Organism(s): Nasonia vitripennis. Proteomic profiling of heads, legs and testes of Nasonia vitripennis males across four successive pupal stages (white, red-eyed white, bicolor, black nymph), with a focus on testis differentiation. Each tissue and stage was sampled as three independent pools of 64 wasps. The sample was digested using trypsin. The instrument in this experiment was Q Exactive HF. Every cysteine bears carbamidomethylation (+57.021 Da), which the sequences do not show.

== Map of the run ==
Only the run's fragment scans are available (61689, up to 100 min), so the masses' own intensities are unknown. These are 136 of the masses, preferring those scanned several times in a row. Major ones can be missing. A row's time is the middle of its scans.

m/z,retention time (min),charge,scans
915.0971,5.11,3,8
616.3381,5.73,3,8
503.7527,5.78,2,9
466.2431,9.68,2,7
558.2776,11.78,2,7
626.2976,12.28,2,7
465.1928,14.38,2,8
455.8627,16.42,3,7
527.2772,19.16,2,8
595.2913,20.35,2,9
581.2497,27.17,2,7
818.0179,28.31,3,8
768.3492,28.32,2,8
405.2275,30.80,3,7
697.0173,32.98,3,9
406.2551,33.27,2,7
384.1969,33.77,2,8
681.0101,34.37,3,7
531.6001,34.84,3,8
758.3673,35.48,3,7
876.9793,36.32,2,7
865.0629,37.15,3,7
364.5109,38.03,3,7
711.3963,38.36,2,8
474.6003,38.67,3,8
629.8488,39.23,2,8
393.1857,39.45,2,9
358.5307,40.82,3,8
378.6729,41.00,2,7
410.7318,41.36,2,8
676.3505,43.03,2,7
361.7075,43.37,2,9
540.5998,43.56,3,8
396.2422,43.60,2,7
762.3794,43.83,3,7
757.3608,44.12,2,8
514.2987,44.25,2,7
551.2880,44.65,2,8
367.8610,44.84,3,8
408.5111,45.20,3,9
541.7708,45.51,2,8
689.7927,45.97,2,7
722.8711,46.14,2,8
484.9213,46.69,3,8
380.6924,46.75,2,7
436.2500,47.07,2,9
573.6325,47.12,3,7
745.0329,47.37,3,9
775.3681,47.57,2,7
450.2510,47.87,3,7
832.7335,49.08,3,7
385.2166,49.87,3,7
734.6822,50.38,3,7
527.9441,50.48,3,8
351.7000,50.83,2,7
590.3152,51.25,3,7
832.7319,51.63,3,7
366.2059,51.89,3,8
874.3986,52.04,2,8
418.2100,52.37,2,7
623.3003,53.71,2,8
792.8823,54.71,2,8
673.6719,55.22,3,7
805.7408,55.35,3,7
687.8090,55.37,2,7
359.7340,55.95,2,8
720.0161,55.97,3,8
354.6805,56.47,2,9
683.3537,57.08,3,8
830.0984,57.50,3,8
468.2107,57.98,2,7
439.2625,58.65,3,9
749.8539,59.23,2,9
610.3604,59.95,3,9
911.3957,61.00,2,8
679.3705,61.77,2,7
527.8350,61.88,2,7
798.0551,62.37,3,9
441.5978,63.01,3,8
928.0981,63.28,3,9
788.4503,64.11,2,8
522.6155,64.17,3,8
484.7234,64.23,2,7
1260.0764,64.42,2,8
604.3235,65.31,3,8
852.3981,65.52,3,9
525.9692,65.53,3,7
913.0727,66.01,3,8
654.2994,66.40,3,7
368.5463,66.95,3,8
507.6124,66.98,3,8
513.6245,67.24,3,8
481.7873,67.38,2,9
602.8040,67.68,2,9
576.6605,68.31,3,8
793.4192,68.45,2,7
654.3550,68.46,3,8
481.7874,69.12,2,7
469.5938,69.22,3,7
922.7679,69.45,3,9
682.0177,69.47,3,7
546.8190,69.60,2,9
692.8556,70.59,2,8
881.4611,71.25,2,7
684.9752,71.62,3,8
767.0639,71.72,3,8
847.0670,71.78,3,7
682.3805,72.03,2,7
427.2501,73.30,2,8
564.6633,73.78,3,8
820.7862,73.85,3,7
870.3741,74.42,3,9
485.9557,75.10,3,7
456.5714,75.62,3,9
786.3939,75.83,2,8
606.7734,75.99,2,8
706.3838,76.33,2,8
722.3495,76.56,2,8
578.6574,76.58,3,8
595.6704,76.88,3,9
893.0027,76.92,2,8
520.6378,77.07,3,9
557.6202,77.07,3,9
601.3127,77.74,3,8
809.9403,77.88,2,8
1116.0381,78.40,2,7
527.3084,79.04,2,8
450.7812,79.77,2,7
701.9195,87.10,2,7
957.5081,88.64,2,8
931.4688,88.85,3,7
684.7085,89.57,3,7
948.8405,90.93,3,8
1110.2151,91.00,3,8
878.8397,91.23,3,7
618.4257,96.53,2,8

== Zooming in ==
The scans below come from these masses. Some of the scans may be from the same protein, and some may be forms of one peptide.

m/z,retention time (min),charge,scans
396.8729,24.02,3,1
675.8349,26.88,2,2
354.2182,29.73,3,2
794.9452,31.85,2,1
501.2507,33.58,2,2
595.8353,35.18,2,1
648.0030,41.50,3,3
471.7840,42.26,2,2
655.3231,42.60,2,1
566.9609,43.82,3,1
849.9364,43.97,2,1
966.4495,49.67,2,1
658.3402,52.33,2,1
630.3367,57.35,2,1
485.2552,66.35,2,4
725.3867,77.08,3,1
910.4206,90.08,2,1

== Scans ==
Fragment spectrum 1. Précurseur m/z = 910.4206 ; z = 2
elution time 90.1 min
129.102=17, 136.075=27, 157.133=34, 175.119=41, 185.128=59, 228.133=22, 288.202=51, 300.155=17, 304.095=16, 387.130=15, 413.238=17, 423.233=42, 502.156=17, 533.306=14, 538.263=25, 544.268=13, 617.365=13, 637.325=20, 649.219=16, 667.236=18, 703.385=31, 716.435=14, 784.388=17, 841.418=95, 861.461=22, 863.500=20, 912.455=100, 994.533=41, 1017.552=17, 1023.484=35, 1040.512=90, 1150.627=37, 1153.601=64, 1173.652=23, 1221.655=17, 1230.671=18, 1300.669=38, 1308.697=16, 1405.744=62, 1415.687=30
Ion assignments: {"y8": 912.455, "y7": 841.418, "y9": 1040.512, "y10": 1153.601, "y3": 423.233, "y1": 175.119, "y11": 1300.669, "y9-NH3": 1023.484, "y12": 1415.687, "y4": 538.263, "y5": 637.325, "b6": 667.236, "y6": 784.388, "b5-H2O": 502.156, "b6-H2O": 649.219, "b3": 304.095, "b4-H2O": 387.130}
Best match: DGMTDFLQAGFVDTFR, confident, 99%
Source protein: DNA-(apurinic or apyrimidinic site) endonuclease (100121546, A0A7M7IN71)
Probable second peptide in the scan: LALDPSAGVMFVLTDIR [z=2] - b2 185.128, y2 288.202, b4 413.238, y7 863.500, y8 994.533, y10 1150.627, y11 1221.655, y12 1308.697, y13 1405.744

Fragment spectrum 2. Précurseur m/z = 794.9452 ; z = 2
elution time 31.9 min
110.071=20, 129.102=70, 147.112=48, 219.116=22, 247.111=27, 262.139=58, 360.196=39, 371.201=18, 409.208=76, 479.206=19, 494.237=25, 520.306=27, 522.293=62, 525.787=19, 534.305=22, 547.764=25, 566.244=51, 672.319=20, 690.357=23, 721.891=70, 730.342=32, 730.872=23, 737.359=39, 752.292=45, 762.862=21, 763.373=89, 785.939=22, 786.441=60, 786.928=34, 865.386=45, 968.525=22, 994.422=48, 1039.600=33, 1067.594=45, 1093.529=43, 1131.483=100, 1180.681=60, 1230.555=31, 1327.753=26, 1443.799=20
Ion assignments: {"y3": 409.208, "y1-H2O": 129.102, "b12^2+": 721.891, "y4": 522.293, "b10": 1180.681, "y2": 262.139, "y1": 147.112, "b9": 1067.594, "a9": 1039.600, "b11": 1327.753, "b9^2+": 534.305, "b8": 968.525, "prec-H2O^2+": 785.939, "b9-NH3^2+": 525.787, "b3": 371.201}
Best match: VRDKLNNQVLFDK, confident, 99%
Source protein: 40S ribosomal protein S25 (100116025, A0A7M7LIR7)
Probable second peptide in the scan: M(+15.99)VLVHELGSEGCSR [z=2] - b2 247.111, b3 360.196, y4 479.206, y8 865.386, y9 994.422, y10 1131.483, y11 1230.555

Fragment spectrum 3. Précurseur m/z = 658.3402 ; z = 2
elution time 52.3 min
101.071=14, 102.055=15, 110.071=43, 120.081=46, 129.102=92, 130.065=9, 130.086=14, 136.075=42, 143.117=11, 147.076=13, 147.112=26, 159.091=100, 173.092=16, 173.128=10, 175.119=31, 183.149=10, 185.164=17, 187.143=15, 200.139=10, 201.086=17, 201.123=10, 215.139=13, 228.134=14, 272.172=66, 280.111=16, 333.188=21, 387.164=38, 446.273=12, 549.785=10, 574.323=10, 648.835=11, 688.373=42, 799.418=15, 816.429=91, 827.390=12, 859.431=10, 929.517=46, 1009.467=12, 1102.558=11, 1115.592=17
Ion assignments: {"W immonium": 159.091, "y7": 816.429, "y8": 929.517, "y6": 688.373, "b3": 387.164, "y1": 175.119, "y3": 333.188, "b2": 201.086, "y9": 1115.592, "a2": 173.092, "E immonium": 102.055, "Q immonium": 101.071, "y4": 446.273, "y9-NH3^2+": 549.785, "internal LS-CO": 173.128, "y5": 574.323, "internal LS": 201.123}
Best match: AEWIQNQLSAR, confident, 99%
Source protein: Constitutive coactivator of PPAR-gamma-like protein 1 homolog (A0A7M7R2X9)

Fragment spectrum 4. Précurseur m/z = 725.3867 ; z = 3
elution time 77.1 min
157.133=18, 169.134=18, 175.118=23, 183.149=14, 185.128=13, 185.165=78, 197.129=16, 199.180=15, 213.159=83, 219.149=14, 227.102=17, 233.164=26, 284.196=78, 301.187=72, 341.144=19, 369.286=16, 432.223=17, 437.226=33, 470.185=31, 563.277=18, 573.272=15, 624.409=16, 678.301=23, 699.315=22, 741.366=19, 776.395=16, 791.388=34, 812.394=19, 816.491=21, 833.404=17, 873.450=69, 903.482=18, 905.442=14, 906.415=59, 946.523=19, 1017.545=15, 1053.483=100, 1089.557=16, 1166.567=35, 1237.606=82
Ion assignments: {"y1": 175.118, "y14^2+": 741.366, "a2": 157.133, "y5-H2O": 573.272, "b2": 185.128}
Best match: IAPPQAIPPAGCPITPDGLMR picked at isotope +2, doubtful, 25% / none of these, leaning, 75%
Source protein: Constitutive coactivator of PPAR-gamma-like protein 1 homolog (A0A7M7R2X9), if the peptide is right

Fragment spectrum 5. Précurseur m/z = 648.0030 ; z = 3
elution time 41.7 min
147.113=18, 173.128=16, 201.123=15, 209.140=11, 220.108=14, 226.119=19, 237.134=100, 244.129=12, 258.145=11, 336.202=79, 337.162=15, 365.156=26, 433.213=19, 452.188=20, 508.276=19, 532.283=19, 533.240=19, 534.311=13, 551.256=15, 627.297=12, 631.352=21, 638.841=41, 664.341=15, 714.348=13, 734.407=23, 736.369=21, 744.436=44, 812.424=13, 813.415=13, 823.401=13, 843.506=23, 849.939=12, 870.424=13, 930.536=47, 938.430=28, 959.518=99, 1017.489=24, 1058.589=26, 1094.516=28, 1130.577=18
Ion assignments: {"y8": 1017.489, "y12^2+": 736.369, "b2-H2O": 226.119, "y9": 1130.577, "y1": 147.113, "y7": 870.424, "b7": 812.424, "y14^2+": 849.939, "y5": 627.297, "b2": 244.129, "y2-H2O": 258.145}
Best match: DKLNNQVLFDKSTYEK, fairly confident, 90%
Source protein: 40S ribosomal protein S25 (100116025, A0A7M7LIR7)
Probable second peptide in the scan: VTGVDSPMPYTK [z=2] - b2 201.123, y4 508.276, y7 823.401, y8 938.430, y10 1094.516

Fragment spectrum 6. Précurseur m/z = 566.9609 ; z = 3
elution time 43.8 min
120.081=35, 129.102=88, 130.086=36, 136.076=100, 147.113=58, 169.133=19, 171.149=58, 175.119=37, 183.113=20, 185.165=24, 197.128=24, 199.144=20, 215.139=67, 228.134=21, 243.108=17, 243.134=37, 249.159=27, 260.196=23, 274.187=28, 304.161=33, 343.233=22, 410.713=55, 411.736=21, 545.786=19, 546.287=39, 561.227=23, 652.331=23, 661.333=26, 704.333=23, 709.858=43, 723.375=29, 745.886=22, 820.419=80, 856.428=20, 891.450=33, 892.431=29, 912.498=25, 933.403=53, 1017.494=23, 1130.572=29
Relative to scan 5, this peptide measures about 243.13 Da lighter. The peaks in common include that scan's y1, y8 and y9.
Ion assignments: {"Y immonium": 136.076, "y1-H2O": 129.102, "y1": 147.113, "y1-NH3": 130.086, "F immonium": 120.081, "y9": 1130.572, "y8": 1017.494, "b2": 228.134}
Best match: LNNQVLFDKSTYEK, fairly confident, 90%
Source protein: 40S ribosomal protein S25 (100116025, A0A7M7LIR7)

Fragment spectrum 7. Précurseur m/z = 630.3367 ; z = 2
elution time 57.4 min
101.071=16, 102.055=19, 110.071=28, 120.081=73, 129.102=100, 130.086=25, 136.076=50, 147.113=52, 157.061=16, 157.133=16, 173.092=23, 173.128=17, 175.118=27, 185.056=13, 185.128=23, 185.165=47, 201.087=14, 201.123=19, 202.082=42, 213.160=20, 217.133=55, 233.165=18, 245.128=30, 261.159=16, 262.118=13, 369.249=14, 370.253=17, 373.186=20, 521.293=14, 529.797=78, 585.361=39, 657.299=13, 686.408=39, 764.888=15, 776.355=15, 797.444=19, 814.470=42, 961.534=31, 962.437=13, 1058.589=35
Ion assignments: {"y1-H2O": 129.102, "y9^2+": 529.797, "F immonium": 120.081, "internal PF-CO": 217.133, "y1": 147.113, "internal LV-CO": 185.165, "y7": 814.470, "b2": 202.082, "y5": 585.361, "y6": 686.408, "y9": 1058.589, "y8": 961.534, "internal PF": 245.128, "y1-NH3": 130.086, "internal PFQ": 373.186, "internal LV": 213.160, "y7-NH3": 797.444, "E immonium": 102.055, "Q immonium": 101.071, "b2-NH3": 185.056, "b6-H2O": 657.299}
Best match: SNPFQTPELVK, confident, 99%
Source protein: Constitutive coactivator of PPAR-gamma-like protein 1 homolog (A0A7M7R2X9)

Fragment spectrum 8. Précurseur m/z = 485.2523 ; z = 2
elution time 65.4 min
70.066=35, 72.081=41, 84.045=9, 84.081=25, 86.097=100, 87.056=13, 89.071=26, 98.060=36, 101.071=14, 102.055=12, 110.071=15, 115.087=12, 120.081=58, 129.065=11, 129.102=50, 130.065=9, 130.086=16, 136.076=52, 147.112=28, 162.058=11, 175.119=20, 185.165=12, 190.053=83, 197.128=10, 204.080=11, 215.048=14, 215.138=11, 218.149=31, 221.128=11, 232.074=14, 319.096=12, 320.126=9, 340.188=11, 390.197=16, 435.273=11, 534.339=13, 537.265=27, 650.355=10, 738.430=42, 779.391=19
Ion assignments: {"L/I immonium": 86.097, "F immonium": 120.081, "y6": 738.430, "V immonium": 72.081, "y1": 175.119, "b2": 232.074, "y4": 534.339, "y3": 435.273, "a2": 204.080}
Best match: ACGFVIFR, confident, 99%
Source protein: Bis(5'-nucleosyl)-tetraphosphatase [asymmetrical] (100117701, A0A7M7G8E6)

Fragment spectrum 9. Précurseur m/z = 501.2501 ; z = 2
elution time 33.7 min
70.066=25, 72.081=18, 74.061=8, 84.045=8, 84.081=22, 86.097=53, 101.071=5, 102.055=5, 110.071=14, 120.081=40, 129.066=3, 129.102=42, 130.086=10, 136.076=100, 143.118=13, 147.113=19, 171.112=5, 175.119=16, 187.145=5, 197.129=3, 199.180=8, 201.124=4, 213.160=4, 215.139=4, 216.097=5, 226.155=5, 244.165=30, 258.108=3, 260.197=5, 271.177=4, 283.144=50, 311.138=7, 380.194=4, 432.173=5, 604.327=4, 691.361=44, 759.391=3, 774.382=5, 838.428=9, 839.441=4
Ion assignments: {"Y immonium": 136.076, "L/I immonium": 86.097, "a2": 283.144, "y6": 691.361, "y1-H2O": 129.102, "F immonium": 120.081, "K-NH3 immonium": 84.081, "y1": 147.113, "y1-NH3": 130.086, "y7": 838.428, "E-H2O immonium": 84.045, "b2": 311.138, "y2": 260.197, "E immonium": 102.055, "Q immonium": 101.071, "internal SSEQ": 432.173, "y5": 604.327, "internal EQ": 258.108}
Best match: YFSSEQLK, confident, 99%
Source protein: Constitutive coactivator of PPAR-gamma-like protein 1 homolog (A0A7M7R2X9)

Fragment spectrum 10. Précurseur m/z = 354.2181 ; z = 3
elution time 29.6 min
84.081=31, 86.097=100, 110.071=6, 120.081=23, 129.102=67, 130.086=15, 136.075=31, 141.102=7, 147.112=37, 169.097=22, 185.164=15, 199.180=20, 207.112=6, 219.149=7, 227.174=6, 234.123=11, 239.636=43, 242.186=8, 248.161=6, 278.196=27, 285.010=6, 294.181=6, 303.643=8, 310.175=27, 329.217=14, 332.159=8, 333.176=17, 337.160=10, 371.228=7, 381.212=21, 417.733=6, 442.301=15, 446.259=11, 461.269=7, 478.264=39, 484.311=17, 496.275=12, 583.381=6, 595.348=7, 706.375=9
Ion assignments: {"L/I immonium": 86.097, "y1-H2O": 129.102, "y4^2+": 239.636, "y4": 478.264, "y1": 147.112, "K-NH3 immonium": 84.081, "Y immonium": 136.075, "y2": 310.175, "internal PA": 169.097, "y3": 381.212, "a2": 199.180, "b4": 484.311, "y1-NH3": 130.086, "y6": 706.375, "internal PAY": 332.159, "internal LK": 242.186, "internal LKE": 371.228, "internal PA-CO": 141.102, "b2": 227.174, "y7^2+": 417.733, "b5": 583.381}
Best match: LLKEVPAYK, confident, 99%
Source protein: 40S ribosomal protein S25 (100116025, A0A7M7LIR7)

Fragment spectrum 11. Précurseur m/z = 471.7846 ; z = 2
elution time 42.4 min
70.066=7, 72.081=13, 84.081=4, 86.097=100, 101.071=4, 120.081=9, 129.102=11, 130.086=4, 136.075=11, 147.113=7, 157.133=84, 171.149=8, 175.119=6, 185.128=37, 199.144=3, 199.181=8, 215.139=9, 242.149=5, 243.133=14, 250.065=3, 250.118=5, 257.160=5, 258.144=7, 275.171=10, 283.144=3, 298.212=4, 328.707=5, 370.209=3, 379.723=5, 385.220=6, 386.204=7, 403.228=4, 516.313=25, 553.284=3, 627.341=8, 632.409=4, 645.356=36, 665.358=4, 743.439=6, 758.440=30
Ion assignments: {"L/I immonium": 86.097, "a2": 157.133, "b2": 185.128, "y5": 645.356, "y6": 758.440, "y4": 516.313, "internal IE": 243.133, "y1-H2O": 129.102, "y2": 275.171, "internal IE-CO": 215.139, "y5-H2O": 627.341, "y3-NH3": 386.204, "y2-NH3": 258.144, "y1": 147.113, "y3-H2O": 385.220, "y6^2+": 379.723, "y2-H2O": 257.160, "internal LQ": 242.149, "y1-NH3": 130.086, "y3": 403.228, "K-NH3 immonium": 84.081, "b3": 298.212, "Q immonium": 101.071, "internal LQQ": 370.209}
Best match: ALIELQQK, confident, 99%
Source protein: 40S ribosomal protein S25 (100116025, A0A7M7LIR7)

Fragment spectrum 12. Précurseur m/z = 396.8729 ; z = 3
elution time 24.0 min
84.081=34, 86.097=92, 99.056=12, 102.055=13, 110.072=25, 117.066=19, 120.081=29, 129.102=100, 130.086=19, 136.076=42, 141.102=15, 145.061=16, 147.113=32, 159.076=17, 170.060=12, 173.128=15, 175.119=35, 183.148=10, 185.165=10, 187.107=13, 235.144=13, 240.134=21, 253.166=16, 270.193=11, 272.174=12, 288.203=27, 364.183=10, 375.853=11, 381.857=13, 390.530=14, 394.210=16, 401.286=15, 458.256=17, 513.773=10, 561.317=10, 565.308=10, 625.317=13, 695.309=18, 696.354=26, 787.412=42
Ion assignments: {"L/I immonium": 86.097, "y6": 787.412, "y1": 175.119, "K-NH3 immonium": 84.081, "y2": 288.203, "a2": 117.066, "y7^2+": 458.256, "y6^2+": 394.210, "b2": 145.061, "y3": 401.286, "E immonium": 102.055, "y2-H2O": 270.193, "y4": 561.317, "y8-H2O^2+": 513.773}
Best match: GSEKPECILR, confident, 99%
Source protein: UDP-glucose 4-epimerase (100113855, A0A7M7QAU0)

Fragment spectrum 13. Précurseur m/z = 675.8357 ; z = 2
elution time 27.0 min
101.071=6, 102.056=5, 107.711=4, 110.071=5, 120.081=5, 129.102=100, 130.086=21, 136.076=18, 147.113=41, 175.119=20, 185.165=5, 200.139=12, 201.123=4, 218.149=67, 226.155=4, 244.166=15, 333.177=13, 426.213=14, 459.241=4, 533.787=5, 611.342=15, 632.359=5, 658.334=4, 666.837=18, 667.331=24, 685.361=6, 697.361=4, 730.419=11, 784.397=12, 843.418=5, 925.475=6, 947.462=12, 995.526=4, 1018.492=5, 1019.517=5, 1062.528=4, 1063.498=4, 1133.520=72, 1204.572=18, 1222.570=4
Ion assignments: {"y1-H2O": 129.102, "b11": 1133.520, "y2": 218.149, "y1": 147.113, "prec-NH3^2+": 667.331, "y1-NH3": 130.086, "b12": 1204.572, "prec-H2O^2+": 666.837, "Y immonium": 136.076, "b4": 426.213, "y3": 333.177, "b9": 947.462, "y2-H2O": 200.139, "b8": 784.397, "y9": 925.475, "b10": 1018.492, "b7": 697.361, "y2-NH3": 201.123}
Best match: RPGDIASSYADAK, confident, 99%
Source protein: UDP-glucose 4-epimerase (100113855, A0A7M7QAU0)

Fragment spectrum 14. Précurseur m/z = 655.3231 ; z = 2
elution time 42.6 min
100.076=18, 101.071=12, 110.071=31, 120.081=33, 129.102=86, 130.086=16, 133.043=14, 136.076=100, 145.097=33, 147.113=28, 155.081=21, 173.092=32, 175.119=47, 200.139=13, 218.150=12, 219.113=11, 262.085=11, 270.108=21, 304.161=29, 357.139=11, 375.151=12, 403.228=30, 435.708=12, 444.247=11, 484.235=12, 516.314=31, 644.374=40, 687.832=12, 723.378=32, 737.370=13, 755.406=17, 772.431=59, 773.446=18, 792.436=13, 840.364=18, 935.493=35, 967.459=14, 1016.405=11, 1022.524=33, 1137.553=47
Ion assignments: {"Y immonium": 136.076, "y6": 772.431, "y1": 175.119, "y9": 1137.553, "y5": 644.374, "y7": 935.493, "y8": 1022.524, "a2": 145.097, "b2": 173.092, "y4": 516.314, "y3": 403.228, "y2": 304.161, "b2-H2O": 155.081, "b3-H2O": 270.108, "y6-NH3": 755.406, "Q immonium": 101.071, "b4": 375.151, "b4-H2O": 357.139}
Best match: ATDSYQQLVER, confident, 99%
Source protein: CHK kinase-like domain-containing protein (100679580, A0A7M7IUA3)

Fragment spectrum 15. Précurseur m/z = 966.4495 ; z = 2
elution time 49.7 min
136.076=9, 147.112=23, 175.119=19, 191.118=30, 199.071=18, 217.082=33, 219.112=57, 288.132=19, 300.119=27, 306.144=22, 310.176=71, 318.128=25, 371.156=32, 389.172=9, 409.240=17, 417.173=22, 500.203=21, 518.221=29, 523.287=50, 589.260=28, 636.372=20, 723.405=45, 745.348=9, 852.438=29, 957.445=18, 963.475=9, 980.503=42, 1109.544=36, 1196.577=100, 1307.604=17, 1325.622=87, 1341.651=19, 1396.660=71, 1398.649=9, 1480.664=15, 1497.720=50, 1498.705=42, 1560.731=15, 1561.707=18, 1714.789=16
Ion assignments: {"y10": 1196.577, "y11": 1325.622, "y2": 310.176, "y12": 1396.660, "b2": 219.112, "y4": 523.287, "y13": 1497.720, "y6": 723.405, "y8": 980.503, "y9": 1109.544, "internal SE": 217.082, "a2": 191.118, "y7": 852.438, "b5-H2O": 518.221, "b6-H2O": 589.260, "internal SET-H2O": 300.119, "internal SET": 318.128, "y1": 147.112, "b4-H2O": 417.173, "b3": 306.144, "y5": 636.372, "b3-H2O": 288.132, "prec-H2O^2+": 957.445, "internal SE-H2O": 199.071, "y11-H2O": 1307.604, "y3": 409.240, "y13-NH3": 1480.664, "y8-NH3": 963.475, "Y immonium": 136.076}
Best match: FASETAESEQESLNVYK, confident, 99%
Source protein: Constitutive coactivator of PPAR-gamma-like protein 1 homolog (A0A7M7R2X9)

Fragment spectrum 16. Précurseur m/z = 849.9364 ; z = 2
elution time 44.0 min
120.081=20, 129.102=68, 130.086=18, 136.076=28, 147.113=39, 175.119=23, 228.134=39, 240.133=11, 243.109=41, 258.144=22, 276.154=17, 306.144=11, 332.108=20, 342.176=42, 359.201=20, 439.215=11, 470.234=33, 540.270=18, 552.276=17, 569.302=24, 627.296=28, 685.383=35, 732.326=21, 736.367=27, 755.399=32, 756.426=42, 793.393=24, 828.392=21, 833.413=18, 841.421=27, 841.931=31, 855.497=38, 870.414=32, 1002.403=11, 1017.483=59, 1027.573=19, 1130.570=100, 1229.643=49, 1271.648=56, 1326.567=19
The same neutral mass as scan 6, in a different charge state and at about the same time. Recurring here: that scan's b2, y1, y8 and y9.
Ion assignments: {"y9": 1130.570, "y1-H2O": 129.102, "y8": 1017.483, "y10": 1229.643, "b3": 342.176, "internal NQ": 243.109, "b2": 228.134, "y1": 147.113, "b4": 470.234, "y7": 870.414, "y6": 755.399, "y5": 627.296, "Y immonium": 136.076, "y12^2+": 736.367, "prec-NH3^2+": 841.421, "b5": 569.302, "y13^2+": 793.393, "y2-H2O": 258.144, "F immonium": 120.081, "y1-NH3": 130.086, "y4": 540.270, "y2": 276.154, "b5-NH3": 552.276, "y3": 439.215}
Best match: LNNQVLFDKSTYEK, confident, 99%
Source protein: 40S ribosomal protein S25 (100116025, A0A7M7LIR7)

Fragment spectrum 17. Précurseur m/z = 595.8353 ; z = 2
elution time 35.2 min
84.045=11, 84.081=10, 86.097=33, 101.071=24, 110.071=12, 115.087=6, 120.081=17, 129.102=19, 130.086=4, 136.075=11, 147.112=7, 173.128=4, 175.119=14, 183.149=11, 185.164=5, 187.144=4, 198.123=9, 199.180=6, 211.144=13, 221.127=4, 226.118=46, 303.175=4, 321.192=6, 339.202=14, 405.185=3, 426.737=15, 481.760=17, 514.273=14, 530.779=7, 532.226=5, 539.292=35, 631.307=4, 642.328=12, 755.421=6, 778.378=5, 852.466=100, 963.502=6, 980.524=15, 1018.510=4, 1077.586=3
Ion assignments: {"y8": 852.466, "internal PQ": 226.118, "y10^2+": 539.292, "L/I immonium": 86.097, "Q immonium": 101.071, "y9": 980.524, "y8^2+": 426.737, "b3": 339.202, "y5": 514.273, "y1": 175.119, "b2": 211.144, "y6": 642.328, "a2": 183.149, "Q-NH3 immonium": 84.045, "internal PQ-CO": 198.123, "y10-NH3^2+": 530.779, "b3-H2O": 321.192, "y9-NH3": 963.502, "y7": 755.421, "y2": 303.175, "y10": 1077.586}
Best match: IPQPLQGGPQR, confident, 99%
Source protein: Constitutive coactivator of PPAR-gamma-like protein 1 homolog (A0A7M7R2X9)

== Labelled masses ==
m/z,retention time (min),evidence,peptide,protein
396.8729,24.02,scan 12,GSEKPECILR,UDP-glucose 4-epimerase (A0A7M7QAU0)
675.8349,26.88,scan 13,RPGDIASSYADAK,UDP-glucose 4-epimerase (A0A7M7QAU0)
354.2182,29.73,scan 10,LLKEVPAYK,40S ribosomal protein S25 (A0A7M7LIR7)
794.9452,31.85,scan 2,VRDKLNNQVLFDK,40S ribosomal protein S25 (A0A7M7LIR7)
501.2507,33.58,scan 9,YFSSEQLK,Constitutive coactivator of PPAR-gamma-like protein 1 homolog (A0A7M7R2X9)
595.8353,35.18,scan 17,IPQPLQGGPQR,Constitutive coactivator of PPAR-gamma-like protein 1 homolog (A0A7M7R2X9)
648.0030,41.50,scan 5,DKLNNQVLFDKSTYEK,40S ribosomal protein S25 (A0A7M7LIR7)
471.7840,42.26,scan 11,ALIELQQK,40S ribosomal protein S25 (A0A7M7LIR7)
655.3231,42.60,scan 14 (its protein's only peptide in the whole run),ATDSYQQLVER,CHK kinase-like domain-containing protein (A0A7M7IUA3) (rests on one peptide)
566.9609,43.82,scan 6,LNNQVLFDKSTYEK,40S ribosomal protein S25 (A0A7M7LIR7)
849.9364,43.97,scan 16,LNNQVLFDKSTYEK,40S ribosomal protein S25 (A0A7M7LIR7)
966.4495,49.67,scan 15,FASETAESEQESLNVYK,Constitutive coactivator of PPAR-gamma-like protein 1 homolog (A0A7M7R2X9)
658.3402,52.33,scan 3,AEWIQNQLSAR,Constitutive coactivator of PPAR-gamma-like protein 1 homolog (A0A7M7R2X9)
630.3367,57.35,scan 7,SNPFQTPELVK,Constitutive coactivator of PPAR-gamma-like protein 1 homolog (A0A7M7R2X9)
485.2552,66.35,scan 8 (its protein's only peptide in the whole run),ACGFVIFR,Bis(5'-nucleosyl)-tetraphosphatase [asymmetrical] (A0A7M7G8E6) (rests on one peptide)
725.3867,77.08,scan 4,IAPPQAIPPAGCPITPDGLMR picked at isotope +2 (only a guess),"Constitutive coactivator of PPAR-gamma-like protein 1 homolog (A0A7M7R2X9), if the peptide is right"
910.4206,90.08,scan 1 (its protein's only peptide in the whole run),DGMTDFLQAGFVDTFR,DNA-(apurinic or apyrimidinic site) endonuclease (A0A7M7IN71) (rests on one peptide)

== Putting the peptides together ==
- Scans 2, 5, 6, 10, 11 and 16: 5 peptides of 40S ribosomal protein S25 (100116025, A0A7M7LIR7). These scans cover residues 39-65 and 86-93 of its 119 residues.
- Scans 3, 7, 9, 15 and 17: 5 peptides of Constitutive coactivator of PPAR-gamma-like protein 1 homolog (A0A7M7R2X9). These scans cover residues 112-122, 203-210, 365-381, 566-576 and 844-854 of its 984 residues. Scan 4 may belong here too.
- Scans 12 and 13: 2 peptides of UDP-glucose 4-epimerase (100113855, A0A7M7QAU0). These scans cover residues 46-55 and 306-318 of its 352 residues.